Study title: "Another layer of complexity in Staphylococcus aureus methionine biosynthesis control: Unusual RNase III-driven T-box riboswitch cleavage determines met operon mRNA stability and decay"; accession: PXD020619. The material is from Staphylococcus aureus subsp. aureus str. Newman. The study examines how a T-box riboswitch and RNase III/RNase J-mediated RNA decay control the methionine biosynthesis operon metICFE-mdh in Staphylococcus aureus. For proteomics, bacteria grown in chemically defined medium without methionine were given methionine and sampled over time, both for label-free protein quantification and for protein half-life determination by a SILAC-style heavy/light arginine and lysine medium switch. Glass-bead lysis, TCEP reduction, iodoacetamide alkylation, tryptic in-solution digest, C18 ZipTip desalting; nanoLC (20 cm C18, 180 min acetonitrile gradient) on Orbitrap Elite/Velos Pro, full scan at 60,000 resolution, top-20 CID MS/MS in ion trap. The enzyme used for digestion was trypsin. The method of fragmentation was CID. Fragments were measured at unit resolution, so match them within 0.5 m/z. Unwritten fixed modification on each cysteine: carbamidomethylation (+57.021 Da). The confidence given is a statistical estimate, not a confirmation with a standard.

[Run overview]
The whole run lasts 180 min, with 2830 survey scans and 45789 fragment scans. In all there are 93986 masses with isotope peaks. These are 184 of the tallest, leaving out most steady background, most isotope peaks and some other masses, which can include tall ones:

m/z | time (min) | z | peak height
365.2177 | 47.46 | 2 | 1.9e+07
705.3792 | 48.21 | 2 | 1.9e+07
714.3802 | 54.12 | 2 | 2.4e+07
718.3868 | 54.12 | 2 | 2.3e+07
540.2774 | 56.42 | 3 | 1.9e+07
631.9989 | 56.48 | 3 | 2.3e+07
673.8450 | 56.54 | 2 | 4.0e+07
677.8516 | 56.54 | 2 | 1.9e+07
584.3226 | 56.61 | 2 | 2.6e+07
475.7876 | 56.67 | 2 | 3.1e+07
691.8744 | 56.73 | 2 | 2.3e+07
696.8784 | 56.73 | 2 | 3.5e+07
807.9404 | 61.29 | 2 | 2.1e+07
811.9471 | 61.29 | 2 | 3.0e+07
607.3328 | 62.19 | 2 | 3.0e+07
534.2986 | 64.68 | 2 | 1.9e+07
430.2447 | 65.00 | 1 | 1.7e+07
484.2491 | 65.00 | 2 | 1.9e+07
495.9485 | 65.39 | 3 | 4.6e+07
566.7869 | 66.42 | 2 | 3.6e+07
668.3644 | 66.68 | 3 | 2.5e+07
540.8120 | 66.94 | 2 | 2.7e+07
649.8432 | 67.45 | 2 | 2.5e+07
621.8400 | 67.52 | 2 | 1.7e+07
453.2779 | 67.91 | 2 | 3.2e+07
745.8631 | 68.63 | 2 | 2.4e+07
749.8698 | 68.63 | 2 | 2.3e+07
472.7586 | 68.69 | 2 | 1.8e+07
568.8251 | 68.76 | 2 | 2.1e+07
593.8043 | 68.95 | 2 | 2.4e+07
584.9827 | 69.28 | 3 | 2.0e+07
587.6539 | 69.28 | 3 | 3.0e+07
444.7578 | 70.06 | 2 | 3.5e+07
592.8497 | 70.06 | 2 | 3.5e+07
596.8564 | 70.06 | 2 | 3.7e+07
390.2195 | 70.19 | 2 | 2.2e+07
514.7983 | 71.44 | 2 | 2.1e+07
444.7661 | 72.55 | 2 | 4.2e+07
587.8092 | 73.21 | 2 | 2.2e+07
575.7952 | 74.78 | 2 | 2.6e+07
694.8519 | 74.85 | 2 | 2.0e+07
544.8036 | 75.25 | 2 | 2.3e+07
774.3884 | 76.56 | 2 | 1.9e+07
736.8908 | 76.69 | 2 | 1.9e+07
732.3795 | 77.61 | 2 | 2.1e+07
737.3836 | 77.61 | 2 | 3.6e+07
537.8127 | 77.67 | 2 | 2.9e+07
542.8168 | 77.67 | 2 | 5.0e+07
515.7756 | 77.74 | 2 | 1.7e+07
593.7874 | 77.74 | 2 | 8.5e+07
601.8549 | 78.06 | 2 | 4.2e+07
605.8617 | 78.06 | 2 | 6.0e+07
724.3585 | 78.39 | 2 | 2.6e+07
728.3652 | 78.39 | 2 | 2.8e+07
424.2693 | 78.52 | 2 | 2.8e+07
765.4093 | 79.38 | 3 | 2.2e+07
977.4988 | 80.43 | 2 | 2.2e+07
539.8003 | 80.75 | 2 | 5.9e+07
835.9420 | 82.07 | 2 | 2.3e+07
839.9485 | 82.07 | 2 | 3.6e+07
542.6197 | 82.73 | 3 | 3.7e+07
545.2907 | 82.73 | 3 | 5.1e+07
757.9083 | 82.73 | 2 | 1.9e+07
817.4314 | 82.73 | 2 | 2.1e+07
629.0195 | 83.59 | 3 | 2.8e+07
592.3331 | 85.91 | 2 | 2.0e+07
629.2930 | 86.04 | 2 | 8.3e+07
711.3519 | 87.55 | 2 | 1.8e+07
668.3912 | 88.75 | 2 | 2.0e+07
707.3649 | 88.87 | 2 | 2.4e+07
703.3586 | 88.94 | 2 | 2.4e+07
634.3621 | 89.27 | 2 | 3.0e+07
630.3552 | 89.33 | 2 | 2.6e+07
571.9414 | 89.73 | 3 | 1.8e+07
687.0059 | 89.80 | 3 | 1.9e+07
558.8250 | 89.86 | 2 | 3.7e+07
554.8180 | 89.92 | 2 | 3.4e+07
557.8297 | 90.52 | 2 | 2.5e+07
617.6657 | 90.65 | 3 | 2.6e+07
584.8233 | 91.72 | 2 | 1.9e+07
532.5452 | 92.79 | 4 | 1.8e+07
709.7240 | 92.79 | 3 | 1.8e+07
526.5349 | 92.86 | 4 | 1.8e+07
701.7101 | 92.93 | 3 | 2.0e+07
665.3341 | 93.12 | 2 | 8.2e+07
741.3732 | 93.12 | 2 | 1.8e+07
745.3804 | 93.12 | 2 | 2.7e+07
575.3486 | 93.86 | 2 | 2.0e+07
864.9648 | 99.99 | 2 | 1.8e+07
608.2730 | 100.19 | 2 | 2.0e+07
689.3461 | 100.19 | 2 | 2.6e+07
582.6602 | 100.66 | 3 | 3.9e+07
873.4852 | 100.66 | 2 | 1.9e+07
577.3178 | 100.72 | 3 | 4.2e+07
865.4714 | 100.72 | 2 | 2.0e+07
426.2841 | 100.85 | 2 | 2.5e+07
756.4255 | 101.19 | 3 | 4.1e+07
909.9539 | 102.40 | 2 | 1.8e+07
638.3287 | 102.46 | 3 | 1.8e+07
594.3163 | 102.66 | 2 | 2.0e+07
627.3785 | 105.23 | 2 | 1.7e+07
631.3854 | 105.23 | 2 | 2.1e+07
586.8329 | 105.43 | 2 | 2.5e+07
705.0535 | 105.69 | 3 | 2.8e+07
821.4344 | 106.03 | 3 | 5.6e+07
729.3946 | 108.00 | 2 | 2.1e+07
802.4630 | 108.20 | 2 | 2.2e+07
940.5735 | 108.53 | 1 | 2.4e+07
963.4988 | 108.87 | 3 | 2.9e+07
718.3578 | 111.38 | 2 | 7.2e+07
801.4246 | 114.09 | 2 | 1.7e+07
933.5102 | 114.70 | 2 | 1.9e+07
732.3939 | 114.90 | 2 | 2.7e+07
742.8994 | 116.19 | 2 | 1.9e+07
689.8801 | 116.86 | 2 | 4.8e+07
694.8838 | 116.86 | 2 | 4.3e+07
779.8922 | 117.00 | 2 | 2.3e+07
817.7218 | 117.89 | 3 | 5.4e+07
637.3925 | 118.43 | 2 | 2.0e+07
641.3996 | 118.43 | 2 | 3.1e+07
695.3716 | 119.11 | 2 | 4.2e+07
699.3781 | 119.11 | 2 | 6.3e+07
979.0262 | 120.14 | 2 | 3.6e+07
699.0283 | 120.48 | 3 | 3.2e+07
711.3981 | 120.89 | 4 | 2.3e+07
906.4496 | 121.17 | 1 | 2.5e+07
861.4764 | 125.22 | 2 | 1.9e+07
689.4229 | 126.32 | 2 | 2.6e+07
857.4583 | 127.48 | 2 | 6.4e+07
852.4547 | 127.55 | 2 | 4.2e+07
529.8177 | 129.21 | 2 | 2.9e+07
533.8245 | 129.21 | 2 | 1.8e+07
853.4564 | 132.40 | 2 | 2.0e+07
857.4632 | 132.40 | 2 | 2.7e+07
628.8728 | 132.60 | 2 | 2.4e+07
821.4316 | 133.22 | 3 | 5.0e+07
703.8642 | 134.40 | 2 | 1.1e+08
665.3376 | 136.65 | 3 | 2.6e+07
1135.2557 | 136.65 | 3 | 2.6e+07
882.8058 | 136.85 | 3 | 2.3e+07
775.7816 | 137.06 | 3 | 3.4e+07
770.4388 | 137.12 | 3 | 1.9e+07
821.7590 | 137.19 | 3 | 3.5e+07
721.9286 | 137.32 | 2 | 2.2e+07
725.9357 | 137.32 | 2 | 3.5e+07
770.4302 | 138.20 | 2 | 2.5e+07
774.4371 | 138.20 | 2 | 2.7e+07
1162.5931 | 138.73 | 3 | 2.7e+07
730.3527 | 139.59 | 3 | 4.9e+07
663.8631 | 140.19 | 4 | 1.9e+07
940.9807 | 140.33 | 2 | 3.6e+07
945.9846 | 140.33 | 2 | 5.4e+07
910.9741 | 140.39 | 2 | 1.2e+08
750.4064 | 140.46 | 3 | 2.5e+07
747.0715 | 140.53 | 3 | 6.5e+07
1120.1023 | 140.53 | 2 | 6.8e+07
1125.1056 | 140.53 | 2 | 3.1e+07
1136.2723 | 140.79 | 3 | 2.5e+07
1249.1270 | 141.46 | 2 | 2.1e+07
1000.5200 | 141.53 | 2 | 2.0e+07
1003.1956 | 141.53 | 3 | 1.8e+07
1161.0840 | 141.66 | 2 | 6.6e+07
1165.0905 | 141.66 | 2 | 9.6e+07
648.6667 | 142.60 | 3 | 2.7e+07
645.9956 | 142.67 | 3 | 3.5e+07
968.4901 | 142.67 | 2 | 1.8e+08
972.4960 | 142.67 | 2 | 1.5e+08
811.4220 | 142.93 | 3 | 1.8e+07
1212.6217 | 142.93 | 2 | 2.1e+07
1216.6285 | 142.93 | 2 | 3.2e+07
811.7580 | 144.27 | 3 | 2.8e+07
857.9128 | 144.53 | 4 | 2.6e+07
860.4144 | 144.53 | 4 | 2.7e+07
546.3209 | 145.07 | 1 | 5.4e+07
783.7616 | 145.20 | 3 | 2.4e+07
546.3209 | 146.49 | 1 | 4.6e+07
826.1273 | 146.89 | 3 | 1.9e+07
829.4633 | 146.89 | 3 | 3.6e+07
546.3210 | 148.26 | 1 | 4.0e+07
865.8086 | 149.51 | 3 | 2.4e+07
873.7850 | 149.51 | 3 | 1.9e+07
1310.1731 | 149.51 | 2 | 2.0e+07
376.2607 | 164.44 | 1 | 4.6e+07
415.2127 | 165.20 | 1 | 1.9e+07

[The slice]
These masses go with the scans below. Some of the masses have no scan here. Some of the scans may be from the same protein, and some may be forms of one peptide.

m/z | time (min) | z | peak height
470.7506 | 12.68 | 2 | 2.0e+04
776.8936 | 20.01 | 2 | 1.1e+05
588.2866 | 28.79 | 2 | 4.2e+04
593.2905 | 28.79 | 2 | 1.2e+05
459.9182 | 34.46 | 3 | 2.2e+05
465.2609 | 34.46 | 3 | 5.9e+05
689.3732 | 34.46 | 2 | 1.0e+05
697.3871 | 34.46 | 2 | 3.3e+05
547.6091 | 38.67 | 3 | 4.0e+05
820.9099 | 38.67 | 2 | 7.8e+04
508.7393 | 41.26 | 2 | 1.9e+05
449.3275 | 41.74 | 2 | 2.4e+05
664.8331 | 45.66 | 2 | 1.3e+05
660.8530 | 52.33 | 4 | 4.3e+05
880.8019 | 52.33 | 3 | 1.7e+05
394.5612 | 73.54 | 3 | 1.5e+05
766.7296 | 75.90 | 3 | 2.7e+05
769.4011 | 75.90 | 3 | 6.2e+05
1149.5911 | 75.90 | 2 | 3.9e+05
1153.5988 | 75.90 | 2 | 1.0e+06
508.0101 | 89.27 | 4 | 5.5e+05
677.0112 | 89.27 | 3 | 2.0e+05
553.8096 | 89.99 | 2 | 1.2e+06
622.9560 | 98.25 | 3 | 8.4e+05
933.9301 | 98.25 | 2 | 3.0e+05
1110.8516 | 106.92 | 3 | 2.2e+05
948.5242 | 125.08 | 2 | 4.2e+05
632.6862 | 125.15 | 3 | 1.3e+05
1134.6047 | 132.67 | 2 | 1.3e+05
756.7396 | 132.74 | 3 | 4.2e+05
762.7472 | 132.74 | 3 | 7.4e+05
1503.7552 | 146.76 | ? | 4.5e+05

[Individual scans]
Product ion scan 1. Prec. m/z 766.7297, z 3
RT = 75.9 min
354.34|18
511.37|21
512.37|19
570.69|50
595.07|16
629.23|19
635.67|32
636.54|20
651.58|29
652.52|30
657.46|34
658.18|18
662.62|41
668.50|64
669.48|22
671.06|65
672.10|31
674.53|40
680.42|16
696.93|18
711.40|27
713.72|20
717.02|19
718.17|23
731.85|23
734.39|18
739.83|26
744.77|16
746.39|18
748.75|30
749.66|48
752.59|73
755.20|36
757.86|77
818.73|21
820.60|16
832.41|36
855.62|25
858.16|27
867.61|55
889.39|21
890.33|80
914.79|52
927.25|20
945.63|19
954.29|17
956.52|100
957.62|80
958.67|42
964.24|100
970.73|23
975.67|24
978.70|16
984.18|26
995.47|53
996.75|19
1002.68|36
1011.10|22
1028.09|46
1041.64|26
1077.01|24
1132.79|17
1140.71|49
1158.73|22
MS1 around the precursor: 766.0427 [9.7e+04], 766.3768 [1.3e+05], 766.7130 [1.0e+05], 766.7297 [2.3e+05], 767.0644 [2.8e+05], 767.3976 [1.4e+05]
Fragment annotation: 752.59 (y7), 867.61 (y8 +D), 995.47 (y9 +Q), 1158.73 (y10 +Y), 668.50 (b6), 1041.64 (b10), 1140.71 (b11 +V), 652.52 (b12 2+ +Y), 858.16 (b16 2+), 914.79 (b17 2+ +I), 964.24 (b18 2+ +V), 1028.09 (b19 2+ +Q), 1077.01 (b20 2+ +P), 354.34 (y3-H2O), 978.70 (y9-NH3), 669.48 (b6 13C)
Interpretation: NPTQNISGTQVYQDPAIVQPK
Match confidence: 90%
From: Bifunctional autolysin (atl, P0C5Z8)

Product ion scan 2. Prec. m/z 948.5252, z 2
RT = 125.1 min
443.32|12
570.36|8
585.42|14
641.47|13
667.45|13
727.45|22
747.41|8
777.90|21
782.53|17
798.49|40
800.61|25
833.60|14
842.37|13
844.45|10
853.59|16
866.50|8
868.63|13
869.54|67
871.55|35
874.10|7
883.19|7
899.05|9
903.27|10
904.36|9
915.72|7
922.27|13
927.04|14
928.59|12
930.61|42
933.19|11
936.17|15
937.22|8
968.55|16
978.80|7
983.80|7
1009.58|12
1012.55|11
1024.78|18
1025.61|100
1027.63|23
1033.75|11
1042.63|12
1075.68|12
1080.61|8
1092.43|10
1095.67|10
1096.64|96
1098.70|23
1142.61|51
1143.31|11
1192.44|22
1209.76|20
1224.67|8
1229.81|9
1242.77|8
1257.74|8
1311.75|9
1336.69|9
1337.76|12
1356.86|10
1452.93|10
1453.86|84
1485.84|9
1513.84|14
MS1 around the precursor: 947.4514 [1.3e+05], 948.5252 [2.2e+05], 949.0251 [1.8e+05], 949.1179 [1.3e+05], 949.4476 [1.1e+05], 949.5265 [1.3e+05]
Fragment annotation: 667.45 (y6), 798.49 (y7 +M), 869.54 (y8 +A), 968.55 (y9 +V), 1025.61 (y10 +G), 1096.64 (y11 +A), 1209.76 (y12 +I), 1356.86 (y13 +F), 1453.86 (y14 +P), 727.45 (y14 2+), 777.90 (y15 2+ +T), 899.05 (y17 2+ +IE), 443.32 (b4), 800.61 (b7 +PFI), 871.55 (b8 +A), 928.59 (b9 +G), 1027.63 (b10 +V), 1098.70 (b11 +A), 1229.81 (b12 +M), 1513.84 (b15 +NGI), 782.53 (b7-H2O), 853.59 (b8-H2O), 1009.58 (b10-H2O), 1080.61 (b11-H2O), 1485.84 (a15)
Interpretation: VIETPFIAGVAMNGIEVK(+8.01)
Match confidence: 99%
From: Flotillin-like protein FloA (floA, A6QHB6)

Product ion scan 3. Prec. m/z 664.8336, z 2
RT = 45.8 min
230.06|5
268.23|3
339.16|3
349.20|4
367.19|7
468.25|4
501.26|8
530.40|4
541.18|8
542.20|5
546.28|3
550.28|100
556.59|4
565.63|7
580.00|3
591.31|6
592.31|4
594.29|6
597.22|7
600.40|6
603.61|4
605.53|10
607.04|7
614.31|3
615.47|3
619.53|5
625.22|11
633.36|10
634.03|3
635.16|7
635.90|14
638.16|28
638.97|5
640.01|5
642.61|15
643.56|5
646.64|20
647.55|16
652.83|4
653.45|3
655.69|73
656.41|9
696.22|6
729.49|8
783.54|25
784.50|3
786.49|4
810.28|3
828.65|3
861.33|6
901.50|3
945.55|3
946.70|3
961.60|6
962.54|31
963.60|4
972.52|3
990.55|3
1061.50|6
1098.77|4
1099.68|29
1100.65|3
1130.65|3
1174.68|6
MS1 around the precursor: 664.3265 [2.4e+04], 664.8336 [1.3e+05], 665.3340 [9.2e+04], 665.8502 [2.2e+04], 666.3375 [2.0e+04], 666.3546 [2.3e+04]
Fragment annotation: no assignments
Interpretation: no reliable match

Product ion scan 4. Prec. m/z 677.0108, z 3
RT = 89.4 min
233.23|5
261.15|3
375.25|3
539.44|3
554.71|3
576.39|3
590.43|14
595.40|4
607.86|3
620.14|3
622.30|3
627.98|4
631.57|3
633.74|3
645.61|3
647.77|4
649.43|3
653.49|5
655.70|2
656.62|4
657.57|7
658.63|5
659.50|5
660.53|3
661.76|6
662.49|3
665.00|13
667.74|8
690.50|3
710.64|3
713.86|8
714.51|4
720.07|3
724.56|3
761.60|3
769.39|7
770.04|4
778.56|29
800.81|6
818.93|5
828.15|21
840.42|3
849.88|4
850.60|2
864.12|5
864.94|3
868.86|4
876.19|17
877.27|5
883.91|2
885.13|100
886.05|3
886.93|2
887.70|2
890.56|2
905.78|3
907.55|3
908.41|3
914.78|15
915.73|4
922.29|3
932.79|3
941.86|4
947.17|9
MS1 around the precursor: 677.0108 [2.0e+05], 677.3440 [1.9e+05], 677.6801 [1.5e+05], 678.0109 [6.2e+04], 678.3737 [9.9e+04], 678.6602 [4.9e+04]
Fragment annotation: 713.86 (y12 2+), 778.56 (y13 2+ +E), 828.15 (y14 2+ +V), 885.13 (y15 2+ +N), 590.43 (y15 3+), 261.15 (b2 +FI), 375.25 (b3 +N), 876.19 (y15-H2O 2+), 914.78 (b16-NH3 2+)
Interpretation: FINVEIVHTHDYASFAR(+10.01)
Match confidence: 99%
From: Bifunctional autolysin (atl, P0C5Z8)

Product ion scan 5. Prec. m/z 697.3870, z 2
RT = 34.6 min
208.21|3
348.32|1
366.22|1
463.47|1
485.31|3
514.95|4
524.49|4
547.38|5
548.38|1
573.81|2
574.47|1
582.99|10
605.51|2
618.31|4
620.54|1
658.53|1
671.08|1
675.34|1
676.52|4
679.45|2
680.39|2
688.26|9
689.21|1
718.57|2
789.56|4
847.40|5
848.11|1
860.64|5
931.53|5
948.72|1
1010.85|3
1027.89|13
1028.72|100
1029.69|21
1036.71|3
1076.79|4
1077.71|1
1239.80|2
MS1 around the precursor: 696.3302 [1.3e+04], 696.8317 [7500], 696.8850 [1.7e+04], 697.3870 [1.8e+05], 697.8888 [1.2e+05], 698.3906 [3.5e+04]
Fragment annotation: 547.38 (y4), 676.52 (y5 +E), 789.56 (y6 +L), 860.64 (y7 +A), 1028.72 (y9 +PA), 514.95 (y9 2+), 582.99 (y10 2+ +K(+8.01)), 605.51 (b7), 718.57 (b8 +L), 948.72 (b10 +ET), 1076.79 (b11 +Q), 1239.80 (b12 +Y), 348.32 (b4-H2O), 688.26 (prec-H2O 2+), 548.38 (y4 13C), 1029.69 (y9 13C), 1077.71 (b11 13C)
Interpretation: SAAK(+8.01)PAALETQYK(+8.01)
Match confidence: 99%
From: Bifunctional autolysin (atl, P0C5Z8)

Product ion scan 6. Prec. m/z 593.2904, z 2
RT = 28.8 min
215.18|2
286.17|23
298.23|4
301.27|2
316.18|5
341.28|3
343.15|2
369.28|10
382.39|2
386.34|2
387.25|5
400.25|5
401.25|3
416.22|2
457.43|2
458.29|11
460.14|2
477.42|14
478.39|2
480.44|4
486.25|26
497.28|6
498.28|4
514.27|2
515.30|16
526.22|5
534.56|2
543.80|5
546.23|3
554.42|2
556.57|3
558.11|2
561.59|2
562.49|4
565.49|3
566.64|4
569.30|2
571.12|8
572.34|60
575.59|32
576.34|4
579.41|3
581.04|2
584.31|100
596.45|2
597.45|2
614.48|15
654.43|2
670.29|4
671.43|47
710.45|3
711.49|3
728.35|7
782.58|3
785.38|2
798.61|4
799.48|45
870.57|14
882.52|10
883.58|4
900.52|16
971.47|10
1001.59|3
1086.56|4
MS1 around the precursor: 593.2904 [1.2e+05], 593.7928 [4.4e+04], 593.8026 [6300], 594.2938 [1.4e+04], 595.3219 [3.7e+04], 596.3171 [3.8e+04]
Fragment annotation: 286.17 (y2 +TR(+10.01)), 401.25 (y3 +D), 458.29 (y4 +G), 572.34 (y5 +N), 671.43 (y6 +V), 799.48 (y7 +Q), 400.25 (y7 2+), 870.57 (y8 +A), 971.47 (y9 +T), 486.25 (y9 2+), 1086.56 (y10 +D), 543.80 (y10 2+), 215.18 (b2 +VD), 316.18 (b3 +T), 387.25 (b4 +A), 515.30 (b5 +Q), 614.48 (b6 +V), 728.35 (b7 +N), 785.38 (b8 +G), 900.52 (b9 +D), 1001.59 (b10 +T), 654.43 (y6-NH3), 477.42 (y9-H2O 2+), 298.23 (b3-H2O), 369.28 (b4-H2O), 497.28 (b5-H2O), 596.45 (b6-H2O), 710.45 (b7-H2O), 711.49 (b7-NH3), 882.52 (b9-H2O), 584.31 (prec-H2O 2+)
Interpretation: VDTAQVNGDTR(+10.01)
Match confidence: 99%
From: Bifunctional autolysin (atl, P0C5Z8)

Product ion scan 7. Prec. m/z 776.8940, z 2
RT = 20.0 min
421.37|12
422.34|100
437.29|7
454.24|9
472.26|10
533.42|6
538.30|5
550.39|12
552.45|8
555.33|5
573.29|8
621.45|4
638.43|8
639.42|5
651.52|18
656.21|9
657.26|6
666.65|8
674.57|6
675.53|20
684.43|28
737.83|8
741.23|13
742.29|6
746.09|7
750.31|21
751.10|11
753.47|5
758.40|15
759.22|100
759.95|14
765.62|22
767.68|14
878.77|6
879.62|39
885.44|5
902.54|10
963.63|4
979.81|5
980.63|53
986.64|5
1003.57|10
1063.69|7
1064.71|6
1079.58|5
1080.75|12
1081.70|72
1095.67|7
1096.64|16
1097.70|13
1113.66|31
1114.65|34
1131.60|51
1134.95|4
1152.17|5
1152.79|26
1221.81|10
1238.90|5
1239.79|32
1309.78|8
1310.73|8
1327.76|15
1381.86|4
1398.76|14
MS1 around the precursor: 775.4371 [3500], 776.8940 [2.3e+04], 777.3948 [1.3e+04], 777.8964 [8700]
Fragment annotation: 422.34 (y4), 550.39 (y5 +Q), 651.52 (y6 +T), 765.62 (y7 +N), 879.62 (y8 +N), 980.63 (y9 +T), 1081.70 (y10 +T), 1152.79 (y11 +A), 1239.79 (y12 +S), 684.43 (y13 2+ +Q), 472.26 (b5), 573.29 (b6 +T), 674.57 (b7 +T), 902.54 (b9 +NN), 1003.57 (b10 +T), 1131.60 (b11 +Q), 1327.76 (b13 +PV), 1398.76 (b14 +A), 533.42 (y5-NH3), 963.63 (y9-NH3), 1063.69 (y10-H2O), 1221.81 (y12-H2O), 675.53 (y13-H2O 2+), 454.24 (b5-H2O), 555.33 (b6-H2O), 885.44 (b9-NH3), 986.64 (b10-NH3), 1113.66 (b11-H2O), 1309.78 (b13-H2O), 1381.86 (b14-NH3)
Interpretation: ANQSATTNNTQPVAK(+8.01)
Match confidence: 99%
From: Bifunctional autolysin (atl, P0C5Z8)

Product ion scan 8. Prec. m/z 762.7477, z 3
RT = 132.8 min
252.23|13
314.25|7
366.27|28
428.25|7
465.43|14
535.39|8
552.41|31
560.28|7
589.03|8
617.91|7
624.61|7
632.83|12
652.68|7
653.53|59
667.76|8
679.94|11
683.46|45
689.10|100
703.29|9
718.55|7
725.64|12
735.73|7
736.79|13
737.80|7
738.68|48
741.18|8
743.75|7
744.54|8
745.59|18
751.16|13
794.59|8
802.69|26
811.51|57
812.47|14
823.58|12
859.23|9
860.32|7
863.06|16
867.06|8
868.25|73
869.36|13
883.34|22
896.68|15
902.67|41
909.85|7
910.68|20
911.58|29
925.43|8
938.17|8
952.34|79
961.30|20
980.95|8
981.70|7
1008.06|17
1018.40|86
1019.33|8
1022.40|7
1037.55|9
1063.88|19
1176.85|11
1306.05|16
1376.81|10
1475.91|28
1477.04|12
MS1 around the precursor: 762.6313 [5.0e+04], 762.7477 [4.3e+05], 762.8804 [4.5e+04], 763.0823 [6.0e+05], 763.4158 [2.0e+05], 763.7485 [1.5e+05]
Fragment annotation: 252.23 (y2 +PK(+8.01)), 366.27 (y3 +N), 465.43 (y4 +V), 552.41 (y5 +S), 811.51 (y7 +QM), 910.68 (y8 +V), 980.95 (y18 2+), 1037.55 (y19 2+ +I), 1176.85 (b12), 589.03 (b12 2+), 653.53 (b13 2+ +E), 1376.81 (b14 +A), 689.10 (b14 2+), 1475.91 (b15 +V), 738.68 (b15 2+), 868.25 (b17 2+ +QM), 911.58 (b18 2+ +S), 961.30 (b19 2+ +V), 1018.40 (b20 2+ +N), 679.94 (b14-H2O 2+), 859.23 (b17-H2O 2+), 902.67 (b18-H2O 2+), 952.34 (b19-H2O 2+), 535.39 (y5-NH3 or y14 3+), 683.46 (y6 or b8), 802.69 (y14 2+ or b16 2+), 812.47 (y7 13C), 1477.04 (b15 13C)
Interpretation: AAAIDLAGR(+10.01)DVLEAVQMSVNPK(+8.01)
Match confidence: 99%
From: Flotillin-like protein FloA (floA, A6QHB6)

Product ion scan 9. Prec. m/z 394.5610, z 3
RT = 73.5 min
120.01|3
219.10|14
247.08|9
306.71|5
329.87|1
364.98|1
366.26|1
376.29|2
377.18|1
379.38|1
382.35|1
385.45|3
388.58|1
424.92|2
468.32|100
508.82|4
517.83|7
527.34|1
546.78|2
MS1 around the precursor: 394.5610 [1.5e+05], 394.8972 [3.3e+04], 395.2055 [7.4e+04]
Fragment annotation: 424.92 (y7 2+), 468.32 (y8 2+ +S), 517.83 (y9 2+ +V), 247.08 (b2 +FV), 508.82 (y9-H2O 2+), 219.10 (a2)
Interpretation: FVSGLEFVKR
Match confidence: 90%
From: DUF4393 domain-containing protein (NWMN_0274, A0A0H3KFS4)

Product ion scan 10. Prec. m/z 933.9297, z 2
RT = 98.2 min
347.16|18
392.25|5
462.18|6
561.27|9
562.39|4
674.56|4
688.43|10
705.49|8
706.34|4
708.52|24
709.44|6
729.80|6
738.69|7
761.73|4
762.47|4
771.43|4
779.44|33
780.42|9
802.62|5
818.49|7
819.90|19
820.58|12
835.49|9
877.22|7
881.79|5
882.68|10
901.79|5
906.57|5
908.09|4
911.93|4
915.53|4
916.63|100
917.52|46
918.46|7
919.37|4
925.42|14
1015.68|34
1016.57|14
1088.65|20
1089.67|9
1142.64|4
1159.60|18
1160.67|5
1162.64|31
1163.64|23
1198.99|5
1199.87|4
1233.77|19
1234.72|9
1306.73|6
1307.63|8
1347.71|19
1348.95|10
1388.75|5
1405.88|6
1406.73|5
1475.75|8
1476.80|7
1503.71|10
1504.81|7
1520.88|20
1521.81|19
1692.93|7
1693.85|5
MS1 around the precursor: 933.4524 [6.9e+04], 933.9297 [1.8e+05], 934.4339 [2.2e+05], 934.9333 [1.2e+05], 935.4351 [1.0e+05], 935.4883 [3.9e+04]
Fragment annotation: 347.16 (y3 +GDR), 462.18 (y4 +D), 561.27 (y5 +V), 708.52 (y6 +F), 779.44 (y7 +A), 916.63 (y8 +H), 1015.68 (y9 +V), 1162.64 (y10 +F), 1233.77 (y11 +A), 1347.71 (y12 +N), 674.56 (y12 2+), 1475.75 (y13 +Q), 738.69 (y13 2+), 819.90 (y14 2+ +Y), 877.22 (y15 2+ +N), 392.25 (b3 +NNY), 705.49 (b6 +QNA), 1088.65 (b9 +FVH), 1159.60 (b10 +A), 1306.73 (b11 +F), 1405.88 (b12 +V), 1520.88 (b13 +D), 1692.93 (b15 +GD), 762.47 (y7-NH3), 688.43 (b6-NH3), 835.49 (b7-NH3), 1142.64 (b10-NH3), 1388.75 (b12-NH3), 1503.71 (b13-NH3), 562.39 (y5 13C), 706.34 (b6 13C), 709.44 (y6 13C), 780.42 (y7 13C), 917.52 (y8 13C), 1016.57 (y9 13C), 1089.67 (b9 13C), 1160.67 (b10 13C), 1163.64 (y10 13C), 1234.72 (y11 13C), 1406.73 (b12 13C), 1476.80 (y13 13C), 1504.81 (b13-NH3 13C), 1521.81 (b13 13C), 1693.85 (b15 13C)
Interpretation: NNYQNAFVHAFVDGDR
Match confidence: 99%
From: Bifunctional autolysin (atl, P0C5Z8)

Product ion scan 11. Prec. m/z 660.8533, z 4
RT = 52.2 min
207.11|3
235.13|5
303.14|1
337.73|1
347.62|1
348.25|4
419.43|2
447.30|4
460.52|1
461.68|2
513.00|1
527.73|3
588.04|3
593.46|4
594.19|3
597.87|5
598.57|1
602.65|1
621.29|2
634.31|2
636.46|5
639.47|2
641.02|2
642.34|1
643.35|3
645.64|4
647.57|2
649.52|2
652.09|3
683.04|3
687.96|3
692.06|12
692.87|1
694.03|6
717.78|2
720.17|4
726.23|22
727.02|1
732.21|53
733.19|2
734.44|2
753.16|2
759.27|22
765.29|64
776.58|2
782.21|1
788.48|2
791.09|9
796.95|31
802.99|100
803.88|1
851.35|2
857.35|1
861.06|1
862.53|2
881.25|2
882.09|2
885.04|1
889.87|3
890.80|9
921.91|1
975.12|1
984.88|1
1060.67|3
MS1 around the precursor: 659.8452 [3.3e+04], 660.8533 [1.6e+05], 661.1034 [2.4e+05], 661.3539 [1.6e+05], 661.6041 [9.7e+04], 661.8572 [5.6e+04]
Fragment annotation: 643.35 (y12 2+), 692.06 (y13 2+ +P), 791.09 (y15 2+ +PT), 732.21 (y21 3+), 765.29 (y22 3+ +V), 802.99 (y23 3+ +L), 235.13 (b2 +AY), 348.25 (b3 +L), 447.30 (b4 +V), 1060.67 (b10), 726.23 (y21-H2O 3+), 759.27 (y22-H2O 3+), 796.95 (y23-H2O 3+), 207.11 (a2)
Interpretation: AYLVDTAKPTPTPTPKPSTPTTNNK
Match confidence: 99%
From: a variant or close relative of Bifunctional autolysin (atl, P0C5Z8)

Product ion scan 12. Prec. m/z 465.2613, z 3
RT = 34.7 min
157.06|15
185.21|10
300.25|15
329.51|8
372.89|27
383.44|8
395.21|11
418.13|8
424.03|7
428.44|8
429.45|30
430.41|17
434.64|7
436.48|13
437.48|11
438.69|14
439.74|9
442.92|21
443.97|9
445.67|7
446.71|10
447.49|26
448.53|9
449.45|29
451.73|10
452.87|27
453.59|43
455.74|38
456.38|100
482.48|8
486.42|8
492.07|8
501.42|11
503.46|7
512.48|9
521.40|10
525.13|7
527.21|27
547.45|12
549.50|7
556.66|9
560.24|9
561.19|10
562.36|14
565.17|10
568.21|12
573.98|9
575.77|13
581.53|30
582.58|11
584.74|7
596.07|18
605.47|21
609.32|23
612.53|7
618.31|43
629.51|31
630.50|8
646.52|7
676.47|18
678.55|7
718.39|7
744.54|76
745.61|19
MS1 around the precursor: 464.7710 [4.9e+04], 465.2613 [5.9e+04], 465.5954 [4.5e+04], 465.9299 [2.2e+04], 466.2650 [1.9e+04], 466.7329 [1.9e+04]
Same neutral mass as scan 5, in a different charge state and at about the same time. The peaks in common include that scan's b7, b8, y4 and y5.
Fragment annotation: 547.45 (y4), 676.47 (y5 +E), 395.21 (y6 2+ +L), 618.31 (y11 2+), 605.47 (b7), 718.39 (b8 +L)
Interpretation: SAAK(+8.01)PAALETQYK(+8.01)
Match confidence: 99%
From: Bifunctional autolysin (atl, P0C5Z8)

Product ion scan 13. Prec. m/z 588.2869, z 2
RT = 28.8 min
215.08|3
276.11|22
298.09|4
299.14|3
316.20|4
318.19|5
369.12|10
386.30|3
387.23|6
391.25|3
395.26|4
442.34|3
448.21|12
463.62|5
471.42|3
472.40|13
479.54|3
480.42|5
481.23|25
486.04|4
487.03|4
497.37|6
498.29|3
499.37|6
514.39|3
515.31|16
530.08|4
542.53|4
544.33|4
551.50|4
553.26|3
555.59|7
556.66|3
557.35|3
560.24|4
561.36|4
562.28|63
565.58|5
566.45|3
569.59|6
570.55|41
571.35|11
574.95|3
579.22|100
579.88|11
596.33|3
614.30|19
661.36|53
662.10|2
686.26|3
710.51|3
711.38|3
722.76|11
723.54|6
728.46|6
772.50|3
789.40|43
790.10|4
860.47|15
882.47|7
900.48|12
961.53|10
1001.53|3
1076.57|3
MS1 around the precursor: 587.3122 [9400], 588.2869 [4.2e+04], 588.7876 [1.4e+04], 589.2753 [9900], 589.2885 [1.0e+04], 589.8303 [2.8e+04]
Against scan 6, the neutral mass is about 10.01 Da lighter. The peaks in common include that scan's b2, b3, b4, b5, b6, b7, b9 and b10. Shifted by that mass: scan 6's y2 to 276.11, y3 to 391.25, y4 to 448.21, y5 to 562.28, y6 to 661.36.
Fragment annotation: 276.11 (y2 +TR), 391.25 (y3 +D), 448.21 (y4 +G), 562.28 (y5 +N), 661.36 (y6 +V), 789.40 (y7 +Q), 395.26 (y7 2+), 860.47 (y8 +A), 961.53 (y9 +T), 481.23 (y9 2+), 1076.57 (y10 +D), 215.08 (b2 +VD), 316.20 (b3 +T), 387.23 (b4 +A), 515.31 (b5 +Q), 614.30 (b6 +V), 728.46 (b7 +N), 900.48 (b9 +GD), 1001.53 (b10 +T), 544.33 (y5-H2O), 472.40 (y9-H2O 2+), 298.09 (b3-H2O), 369.12 (b4-H2O), 497.37 (b5-H2O), 596.33 (b6-H2O), 882.47 (b9-H2O), 579.22 (prec-H2O 2+)
Interpretation: VDTAQVNGDTR
Match confidence: 99%
From: Bifunctional autolysin (atl, P0C5Z8)

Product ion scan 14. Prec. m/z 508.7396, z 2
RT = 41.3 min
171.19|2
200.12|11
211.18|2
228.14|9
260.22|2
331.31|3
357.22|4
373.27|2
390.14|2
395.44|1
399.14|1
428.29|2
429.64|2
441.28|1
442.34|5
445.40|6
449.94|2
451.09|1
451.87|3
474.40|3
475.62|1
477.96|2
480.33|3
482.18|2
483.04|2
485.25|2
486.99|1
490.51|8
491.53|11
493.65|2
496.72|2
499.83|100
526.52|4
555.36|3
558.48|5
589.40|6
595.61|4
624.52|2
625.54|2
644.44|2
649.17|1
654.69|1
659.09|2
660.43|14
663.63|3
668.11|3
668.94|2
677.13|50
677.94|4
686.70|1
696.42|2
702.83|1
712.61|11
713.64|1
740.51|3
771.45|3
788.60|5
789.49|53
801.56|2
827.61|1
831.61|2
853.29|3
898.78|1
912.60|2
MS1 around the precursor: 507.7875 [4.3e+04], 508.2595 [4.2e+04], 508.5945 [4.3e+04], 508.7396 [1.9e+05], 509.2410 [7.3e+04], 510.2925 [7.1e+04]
Fragment annotation: 474.40 (y4), 589.40 (y5 +D), 660.43 (y6 +A), 789.49 (y7 +E), 451.87 (y8 2+ +I), 228.14 (b2 +NI), 357.22 (b3 +E), 771.45 (y7-H2O), 200.12 (a2), 499.83 (prec-H2O 2+)
Interpretation: NIEADTGMR(+10.01)
Match confidence: 99%
From: Flotillin-like protein FloA (floA, A6QHB6)

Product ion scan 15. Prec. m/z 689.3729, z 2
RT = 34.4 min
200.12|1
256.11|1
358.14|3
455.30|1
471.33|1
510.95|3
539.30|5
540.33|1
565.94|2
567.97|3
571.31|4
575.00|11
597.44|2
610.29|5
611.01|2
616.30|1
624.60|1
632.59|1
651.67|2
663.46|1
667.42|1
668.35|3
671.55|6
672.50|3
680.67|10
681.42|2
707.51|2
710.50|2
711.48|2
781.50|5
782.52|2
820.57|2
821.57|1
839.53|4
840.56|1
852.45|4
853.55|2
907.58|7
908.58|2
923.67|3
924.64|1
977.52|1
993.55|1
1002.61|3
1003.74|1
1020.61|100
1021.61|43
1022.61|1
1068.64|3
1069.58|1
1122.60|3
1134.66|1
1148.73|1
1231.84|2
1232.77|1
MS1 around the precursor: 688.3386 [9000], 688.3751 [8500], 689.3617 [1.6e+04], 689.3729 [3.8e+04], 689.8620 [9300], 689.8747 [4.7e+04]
Fragment annotation: 539.30 (y4), 668.35 (y5 +E), 781.50 (y6 +L), 852.45 (y7 +A), 1020.61 (y9 +PA), 510.95 (y9 2+), 575.00 (y10 2+ +K), 358.14 (b4), 597.44 (b7 +PAA), 710.50 (b8 +L), 839.53 (b9 +E), 1068.64 (b11 +TQ), 1231.84 (b12 +Y), 1002.61 (y9-H2O), 680.67 (prec-H2O 2+), 540.33 (y4 13C), 782.52 (y6 13C), 840.56 (b9 13C), 853.55 (y7 13C), 1003.74 (y9-H2O 13C), 1021.61 (y9 13C), 1069.58 (b11 13C), 1232.77 (b12 13C)
Interpretation: SAAKPAALETQYK
Match confidence: 99%
From: Bifunctional autolysin (atl, P0C5Z8)

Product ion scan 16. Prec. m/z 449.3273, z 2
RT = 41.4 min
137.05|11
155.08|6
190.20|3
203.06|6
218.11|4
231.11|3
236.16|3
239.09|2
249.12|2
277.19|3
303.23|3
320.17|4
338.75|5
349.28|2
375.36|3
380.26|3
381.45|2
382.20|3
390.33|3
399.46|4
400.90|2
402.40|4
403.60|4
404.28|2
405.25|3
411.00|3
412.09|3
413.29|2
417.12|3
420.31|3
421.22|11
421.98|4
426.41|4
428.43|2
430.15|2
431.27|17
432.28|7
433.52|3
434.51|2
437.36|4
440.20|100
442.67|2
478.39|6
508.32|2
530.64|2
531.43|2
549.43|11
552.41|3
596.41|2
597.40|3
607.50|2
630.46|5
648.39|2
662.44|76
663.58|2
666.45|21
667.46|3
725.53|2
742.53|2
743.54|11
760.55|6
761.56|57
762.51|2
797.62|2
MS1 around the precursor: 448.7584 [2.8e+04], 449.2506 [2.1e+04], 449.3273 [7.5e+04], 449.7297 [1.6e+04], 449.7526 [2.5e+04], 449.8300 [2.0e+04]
Fragment annotation: 155.08 (y1 +K(+8.01)), 478.39 (y4 +PLI), 549.43 (y5 +A), 662.44 (y6 +I), 761.56 (y7 +V), 236.16 (b2 +K(+8.01)V), 349.28 (b3 +I), 420.31 (b4 +A), 630.46 (b6 +PL), 743.54 (b7 +I), 137.05 (y1-H2O), 218.11 (b2-H2O), 402.40 (b4-H2O), 725.53 (b7-H2O), 440.20 (prec-H2O 2+), 663.58 (y6 13C), 762.51 (y7 13C)
Interpretation: K(+8.01)VIAPLIK(+8.01)
Match confidence: 98%
From: Flotillin-like protein FloA (floA, A6QHB6)

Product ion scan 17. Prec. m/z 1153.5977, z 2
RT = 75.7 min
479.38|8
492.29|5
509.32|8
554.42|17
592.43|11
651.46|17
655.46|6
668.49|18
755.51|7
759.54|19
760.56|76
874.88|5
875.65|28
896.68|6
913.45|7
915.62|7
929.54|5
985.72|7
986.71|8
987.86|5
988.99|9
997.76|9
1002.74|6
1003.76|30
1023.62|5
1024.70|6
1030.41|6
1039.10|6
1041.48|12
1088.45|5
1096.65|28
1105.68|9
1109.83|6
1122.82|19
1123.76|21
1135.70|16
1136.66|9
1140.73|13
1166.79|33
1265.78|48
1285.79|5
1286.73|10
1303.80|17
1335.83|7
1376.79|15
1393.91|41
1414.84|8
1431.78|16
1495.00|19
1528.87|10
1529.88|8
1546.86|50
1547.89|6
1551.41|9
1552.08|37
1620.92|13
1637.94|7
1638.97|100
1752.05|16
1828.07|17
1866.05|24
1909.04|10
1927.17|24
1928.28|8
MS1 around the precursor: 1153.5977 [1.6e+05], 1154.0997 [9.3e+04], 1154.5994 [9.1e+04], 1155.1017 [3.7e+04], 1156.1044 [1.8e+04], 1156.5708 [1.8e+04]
Relative to scan 1, the neutral mass is about 8.01 Da heavier. Recurring here: scan 1's b6 and b11. Shifted by that mass: that scan's y7 to 760.56, y8 to 875.65, y9 to 1003.76, y10 to 1166.79.
Fragment annotation: 479.38 (y4), 592.43 (y5 +I), 760.56 (y7 +PA), 875.65 (y8 +D), 1003.76 (y9 +Q), 1166.79 (y10 +Y), 1265.78 (y11 +V), 1393.91 (y12 +Q), 1495.00 (y13 +T), 1552.08 (y14 +G), 1638.97 (y15 +S), 1752.05 (y16 +I), 1866.05 (y17 +N), 997.76 (y18 2+ +Q), 1096.65 (y20 2+ +PT), 668.49 (b6), 755.51 (b7 +S), 913.45 (b9 +GT), 1140.73 (b11 +QV), 1303.80 (b12 +Y), 1431.78 (b13 +Q), 1546.86 (b14 +D), 1828.07 (b17 +PAI), 1927.17 (b18 +V), 985.72 (y9-H2O), 986.71 (y9-NH3), 1376.79 (y12-NH3), 1620.92 (y15-H2O), 651.46 (b6-NH3), 896.68 (b9-NH3), 1023.62 (b10-H2O), 1024.70 (b10-NH3), 1122.82 (b11-H2O), 1123.76 (b11-NH3), 1285.79 (b12-H2O), 1286.73 (b12-NH3), 1414.84 (b13-NH3), 1528.87 (b14-H2O), 1909.04 (b18-H2O), 987.86 (y9-NH3 13C), 1547.89 (b14 13C), 1928.28 (b18 13C)
Interpretation: NPTQNISGTQVYQDPAIVQPK(+8.01)
Match confidence: 99%
From: Bifunctional autolysin (atl, P0C5Z8)

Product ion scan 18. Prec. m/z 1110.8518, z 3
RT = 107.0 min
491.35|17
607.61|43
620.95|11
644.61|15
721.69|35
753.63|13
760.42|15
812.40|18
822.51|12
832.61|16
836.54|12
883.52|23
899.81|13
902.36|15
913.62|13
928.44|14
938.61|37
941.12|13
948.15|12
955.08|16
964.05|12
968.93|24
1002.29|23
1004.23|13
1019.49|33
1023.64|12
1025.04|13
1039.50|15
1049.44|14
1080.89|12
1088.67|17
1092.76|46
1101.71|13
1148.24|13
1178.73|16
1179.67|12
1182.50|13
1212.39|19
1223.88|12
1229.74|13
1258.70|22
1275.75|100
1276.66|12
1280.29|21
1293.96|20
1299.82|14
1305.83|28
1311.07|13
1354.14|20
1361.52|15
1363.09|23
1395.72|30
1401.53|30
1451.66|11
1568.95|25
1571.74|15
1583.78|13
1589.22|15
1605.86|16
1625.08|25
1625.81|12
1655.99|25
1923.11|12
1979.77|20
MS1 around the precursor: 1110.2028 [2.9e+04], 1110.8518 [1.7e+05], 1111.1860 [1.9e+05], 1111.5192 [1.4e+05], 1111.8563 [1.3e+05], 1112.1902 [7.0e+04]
Fragment annotation: 607.61 (y5), 721.69 (y6 +N), 883.52 (y15 2+), 941.12 (y16 2+ +D), 1148.24 (y20 2+), 1229.74 (y21 2+ +Y), 1293.96 (y23 2+ +AG), 1401.53 (y25 2+ +TN), 1305.83 (b24 2+), 1275.75 (y11-NH3), 1019.49 (b10-NH3 or b19 2+), 1276.66 (y11-NH3 13C)
Interpretation: TNTNVTNAGYSLVDDEDDNSENQINPELIK(+8.01)
Match confidence: 35%
From: a variant or close relative of Bifunctional autolysin (atl, P0C5Z8), if the peptide is right

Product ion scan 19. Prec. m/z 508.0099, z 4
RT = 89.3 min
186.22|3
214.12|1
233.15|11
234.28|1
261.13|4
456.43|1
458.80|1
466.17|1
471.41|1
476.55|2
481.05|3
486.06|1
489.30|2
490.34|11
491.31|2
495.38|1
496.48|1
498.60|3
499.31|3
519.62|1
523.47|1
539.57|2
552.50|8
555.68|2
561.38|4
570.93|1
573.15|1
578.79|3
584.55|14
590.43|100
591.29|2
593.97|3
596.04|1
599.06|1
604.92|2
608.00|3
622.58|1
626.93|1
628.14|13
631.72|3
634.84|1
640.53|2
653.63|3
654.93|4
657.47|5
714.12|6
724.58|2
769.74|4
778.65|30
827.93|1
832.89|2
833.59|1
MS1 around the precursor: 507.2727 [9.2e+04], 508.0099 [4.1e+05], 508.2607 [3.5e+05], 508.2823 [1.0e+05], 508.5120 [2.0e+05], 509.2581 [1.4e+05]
The same neutral mass as scan 4, at another charge and at about the same time. Recurring here: that scan's b2, y12 2+, y13 2+ and y15 3+.
Fragment annotation: 490.34 (y4), 561.38 (y5 +A), 608.00 (y10 2+), 657.47 (y11 2+ +V), 714.12 (y12 2+ +I), 778.65 (y13 2+ +E), 552.50 (y14 3+ +V), 590.43 (y15 3+ +N), 628.14 (y16 3+ +I), 261.13 (b2 +FI), 653.63 (b11 2+), 584.55 (y15-H2O 3+), 233.15 (a2), 491.31 (y4 13C)
Interpretation: FINVEIVHTHDYASFAR(+10.01)
Match confidence: 99%
From: Bifunctional autolysin (atl, P0C5Z8)

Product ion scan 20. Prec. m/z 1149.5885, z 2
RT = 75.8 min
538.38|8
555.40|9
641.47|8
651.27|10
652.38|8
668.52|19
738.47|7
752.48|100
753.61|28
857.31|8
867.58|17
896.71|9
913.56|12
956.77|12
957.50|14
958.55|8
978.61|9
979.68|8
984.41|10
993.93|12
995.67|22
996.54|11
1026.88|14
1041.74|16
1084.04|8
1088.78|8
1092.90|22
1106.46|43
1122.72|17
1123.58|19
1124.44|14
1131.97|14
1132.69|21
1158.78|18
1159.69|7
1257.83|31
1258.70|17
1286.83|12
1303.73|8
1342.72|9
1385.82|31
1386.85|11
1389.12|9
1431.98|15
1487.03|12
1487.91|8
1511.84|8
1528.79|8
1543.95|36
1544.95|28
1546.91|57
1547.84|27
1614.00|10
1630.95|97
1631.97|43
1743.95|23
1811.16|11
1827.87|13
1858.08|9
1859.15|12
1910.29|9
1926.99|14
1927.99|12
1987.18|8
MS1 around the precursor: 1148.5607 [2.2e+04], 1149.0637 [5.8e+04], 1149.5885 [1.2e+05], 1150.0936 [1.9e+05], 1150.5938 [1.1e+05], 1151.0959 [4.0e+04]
Same neutral mass as scan 1, in a different charge state and at about the same time. Recurring here: that scan's b6, b10, y7, y8, y9 and y10.
Fragment annotation: 752.48 (y7), 867.58 (y8 +D), 995.67 (y9 +Q), 1158.78 (y10 +Y), 1257.83 (y11 +V), 1385.82 (y12 +Q), 1487.03 (y13 +T), 1543.95 (y14 +G), 1630.95 (y15 +S), 1743.95 (y16 +I), 1858.08 (y17 +N), 993.93 (y18 2+ +Q), 1092.90 (y20 2+ +PT), 555.40 (b5), 668.52 (b6 +I), 913.56 (b9 +SGT), 1041.74 (b10 +Q), 1303.73 (b12 +VY), 1546.91 (b14 +QD), 1827.87 (b17 +PAI), 1926.99 (b18 +V), 978.61 (y9-NH3), 1614.00 (y15-NH3), 538.38 (b5-NH3), 738.47 (b7-NH3), 1122.72 (b11-H2O), 1123.58 (b11-NH3), 1528.79 (b14-H2O), 753.61 (y7 13C), 996.54 (y9 13C), 1124.44 (b11-NH3 13C), 1159.69 (y10 13C), 1258.70 (y11 13C), 1386.85 (y12 13C), 1487.91 (y13 13C), 1544.95 (y14 13C), 1547.84 (b14 13C), 1631.97 (y15 13C), 1859.15 (y17 13C), 1927.99 (b18 13C)
Interpretation: NPTQNISGTQVYQDPAIVQPK
Match confidence: 99%
From: Bifunctional autolysin (atl, P0C5Z8)

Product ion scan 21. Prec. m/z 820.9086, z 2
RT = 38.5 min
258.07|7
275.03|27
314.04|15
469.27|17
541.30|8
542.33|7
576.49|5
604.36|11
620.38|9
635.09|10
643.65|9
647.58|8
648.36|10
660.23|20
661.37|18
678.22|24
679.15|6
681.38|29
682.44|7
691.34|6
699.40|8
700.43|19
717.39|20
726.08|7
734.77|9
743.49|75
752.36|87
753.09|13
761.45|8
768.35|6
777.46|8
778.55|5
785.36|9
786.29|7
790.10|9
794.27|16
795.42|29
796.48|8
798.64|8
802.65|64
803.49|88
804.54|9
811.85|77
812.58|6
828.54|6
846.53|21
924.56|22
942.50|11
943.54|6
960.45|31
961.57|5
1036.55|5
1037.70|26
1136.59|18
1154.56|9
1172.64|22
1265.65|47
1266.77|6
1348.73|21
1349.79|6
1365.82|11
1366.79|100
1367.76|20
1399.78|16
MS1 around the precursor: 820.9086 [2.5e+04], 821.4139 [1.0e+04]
Fragment annotation: 469.27 (y4), 681.38 (y6 +PD), 795.42 (y7 +N), 924.56 (y8 +E), 1136.59 (y10 +VL), 1265.65 (y11 +E), 1366.79 (y12 +T), 752.36 (y13 2+ +H), 275.03 (b2 +HH), 604.36 (b5 +TEV), 717.39 (b6 +L), 846.53 (b7 +E), 960.45 (b8 +N), 1172.64 (b10 +PD), 1399.78 (b12 +NI), 777.46 (y7-H2O), 1348.73 (y12-H2O), 743.49 (y13-H2O 2+), 258.07 (b2-NH3), 699.40 (b6-H2O), 828.54 (b7-H2O), 942.50 (b8-H2O), 1154.56 (b10-H2O), 700.43 (b12 2+ or b6-NH3), 811.85 (prec-H2O 2+), 682.44 (y6 13C), 796.48 (y7 13C), 961.57 (b8 13C), 1266.77 (y11 13C), 1349.79 (y12-H2O 13C), 1367.76 (y12 13C)
Interpretation: HHTEVLENPDNISK(+8.01)
Match confidence: 99%
From: Flotillin-like protein FloA (floA, A6QHB6)

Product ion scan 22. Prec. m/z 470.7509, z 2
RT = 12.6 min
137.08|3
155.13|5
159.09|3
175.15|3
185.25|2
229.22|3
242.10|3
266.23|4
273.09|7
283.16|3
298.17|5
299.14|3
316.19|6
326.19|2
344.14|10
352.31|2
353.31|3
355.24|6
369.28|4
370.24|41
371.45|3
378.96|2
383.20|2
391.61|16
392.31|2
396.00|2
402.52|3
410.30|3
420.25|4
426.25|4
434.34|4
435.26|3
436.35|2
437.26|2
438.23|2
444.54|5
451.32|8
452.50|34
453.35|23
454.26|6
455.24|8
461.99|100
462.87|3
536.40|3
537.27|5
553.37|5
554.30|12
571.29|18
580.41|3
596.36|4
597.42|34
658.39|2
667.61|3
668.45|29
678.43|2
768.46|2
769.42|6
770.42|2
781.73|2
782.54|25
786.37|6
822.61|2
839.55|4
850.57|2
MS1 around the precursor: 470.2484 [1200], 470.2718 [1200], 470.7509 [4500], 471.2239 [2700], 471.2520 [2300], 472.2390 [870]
Fragment annotation: 155.13 (y1 +K(+8.01)), 283.16 (y2 +Q), 370.24 (y3 +S), 597.42 (y5 +QV), 668.45 (y6 +A), 782.54 (y7 +N), 391.61 (y7 2+), 839.55 (y8 +G), 159.09 (b2 +TG), 273.09 (b3 +N), 344.14 (b4 +A), 571.29 (b6 +QV), 658.39 (b7 +S), 786.37 (b8 +Q), 137.08 (y1-H2O), 266.23 (y2-NH3), 352.31 (y3-H2O), 451.32 (y4-H2O), 580.41 (y5-NH3), 326.19 (b4-H2O), 455.24 (b5-NH3), 553.37 (b6-H2O), 554.30 (b6-NH3), 768.46 (b8-H2O), 769.42 (b8-NH3), 316.19 (a4), 461.99 (prec-H2O 2+), 770.42 (b8-NH3 13C)
Interpretation: TGNAQVSQK(+8.01)
Match confidence: 99%
From: Bifunctional autolysin (atl, P0C5Z8)

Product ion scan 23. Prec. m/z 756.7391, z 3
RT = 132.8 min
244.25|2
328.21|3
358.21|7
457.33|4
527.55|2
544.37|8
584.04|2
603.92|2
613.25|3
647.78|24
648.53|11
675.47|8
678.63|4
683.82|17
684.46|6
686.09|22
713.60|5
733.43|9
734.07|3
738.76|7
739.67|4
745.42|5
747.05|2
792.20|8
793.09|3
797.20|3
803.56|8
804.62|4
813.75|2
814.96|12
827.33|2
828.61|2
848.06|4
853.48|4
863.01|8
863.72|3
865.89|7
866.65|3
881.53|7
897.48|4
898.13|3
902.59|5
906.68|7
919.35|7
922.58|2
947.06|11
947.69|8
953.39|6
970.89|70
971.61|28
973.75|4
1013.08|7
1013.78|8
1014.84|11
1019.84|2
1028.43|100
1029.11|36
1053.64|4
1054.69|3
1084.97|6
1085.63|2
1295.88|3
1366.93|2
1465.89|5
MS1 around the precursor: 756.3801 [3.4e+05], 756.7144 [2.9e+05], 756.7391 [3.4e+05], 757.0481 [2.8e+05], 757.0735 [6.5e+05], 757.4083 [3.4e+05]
Fragment annotation: 244.25 (y2 +PK), 358.21 (y3 +N), 457.33 (y4 +V), 544.37 (y5 +S), 675.47 (y6 +M), 803.56 (y7 +Q), 902.59 (y8 +V), 973.75 (y9 +A), 971.61 (y18 2+), 1028.43 (y19 2+ +I), 686.09 (y19 3+), 1053.64 (b11), 584.04 (b12 2+ +L), 1295.88 (b13 +E), 1366.93 (b14 +A), 683.82 (b14 2+), 1465.89 (b15 +V), 863.01 (b17 2+ +QM), 906.68 (b18 2+ +S), 1013.08 (b20 2+ +VN), 1085.63 (y10-NH3), 947.06 (b19-H2O 2+), 733.43 (b15 2+ or y21 3+), 804.62 (y7 13C)
Interpretation: AAAIDLAGRDVLEAVQMSVNPK
Match confidence: 99%
From: Flotillin-like protein FloA (floA, A6QHB6)

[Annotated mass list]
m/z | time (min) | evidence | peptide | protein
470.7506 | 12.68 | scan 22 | TGNAQVSQK(+8.01) | atl
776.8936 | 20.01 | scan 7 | ANQSATTNNTQPVAK(+8.01) | atl
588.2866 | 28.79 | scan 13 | VDTAQVNGDTR | atl
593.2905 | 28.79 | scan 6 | VDTAQVNGDTR(+10.01) | atl
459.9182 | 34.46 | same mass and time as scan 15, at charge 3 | SAAKPAALETQYK | atl
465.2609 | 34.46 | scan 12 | SAAK(+8.01)PAALETQYK(+8.01) | atl
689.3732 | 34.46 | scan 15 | SAAKPAALETQYK | atl
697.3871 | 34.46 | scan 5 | SAAK(+8.01)PAALETQYK(+8.01) | atl
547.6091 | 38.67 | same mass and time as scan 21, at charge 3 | HHTEVLENPDNISK(+8.01) | floA
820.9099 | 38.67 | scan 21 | HHTEVLENPDNISK(+8.01) | floA
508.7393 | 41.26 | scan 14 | NIEADTGMR(+10.01) | floA
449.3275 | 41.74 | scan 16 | K(+8.01)VIAPLIK(+8.01) | floA
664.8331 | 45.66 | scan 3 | unknown | -
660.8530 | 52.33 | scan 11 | AYLVDTAKPTPTPTPKPSTPTTNNK | a variant or close relative of atl
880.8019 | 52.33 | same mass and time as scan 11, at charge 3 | AYLVDTAKPTPTPTPKPSTPTTNNK | a variant or close relative of atl
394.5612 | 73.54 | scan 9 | FVSGLEFVKR | DUF4393 domain-containing protein (A0A0H3KFS4)
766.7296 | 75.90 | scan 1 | NPTQNISGTQVYQDPAIVQPK | atl
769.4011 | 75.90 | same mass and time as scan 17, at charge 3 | NPTQNISGTQVYQDPAIVQPK(+8.01) | atl
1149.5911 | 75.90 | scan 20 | NPTQNISGTQVYQDPAIVQPK | atl
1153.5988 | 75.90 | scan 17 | NPTQNISGTQVYQDPAIVQPK(+8.01) | atl
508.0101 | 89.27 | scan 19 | FINVEIVHTHDYASFAR(+10.01) | atl
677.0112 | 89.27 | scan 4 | FINVEIVHTHDYASFAR(+10.01) | atl
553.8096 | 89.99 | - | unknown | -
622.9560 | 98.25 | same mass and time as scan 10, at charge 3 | NNYQNAFVHAFVDGDR | atl
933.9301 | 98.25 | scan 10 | NNYQNAFVHAFVDGDR | atl
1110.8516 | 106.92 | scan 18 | TNTNVTNAGYSLVDDEDDNSENQINPELIK(+8.01) (only a guess) | a variant or close relative of atl, if the peptide is right
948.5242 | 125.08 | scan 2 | VIETPFIAGVAMNGIEVK(+8.01) | floA
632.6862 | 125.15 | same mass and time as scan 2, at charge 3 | VIETPFIAGVAMNGIEVK(+8.01) | floA
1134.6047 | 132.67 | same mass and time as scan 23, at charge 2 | AAAIDLAGRDVLEAVQMSVNPK | floA
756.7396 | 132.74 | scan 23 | AAAIDLAGRDVLEAVQMSVNPK | floA
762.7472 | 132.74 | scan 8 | AAAIDLAGR(+10.01)DVLEAVQMSVNPK(+8.01) | floA
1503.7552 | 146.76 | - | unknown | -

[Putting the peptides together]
- Scans 1, 4, 5, 6, 7, 10, 11, 12, 13, 15, 17, 19, 20 and 22: 8 peptides of Bifunctional autolysin (atl, P0C5Z8) or of its close relatives. Scan 18 may belong here too.
- Scans 2, 8, 14, 16, 21 and 23: 5 peptides of Flotillin-like protein FloA (floA, A6QHB6). These scans cover residues 56-63, 108-147, 187-200 and 304-312 of its 329 residues.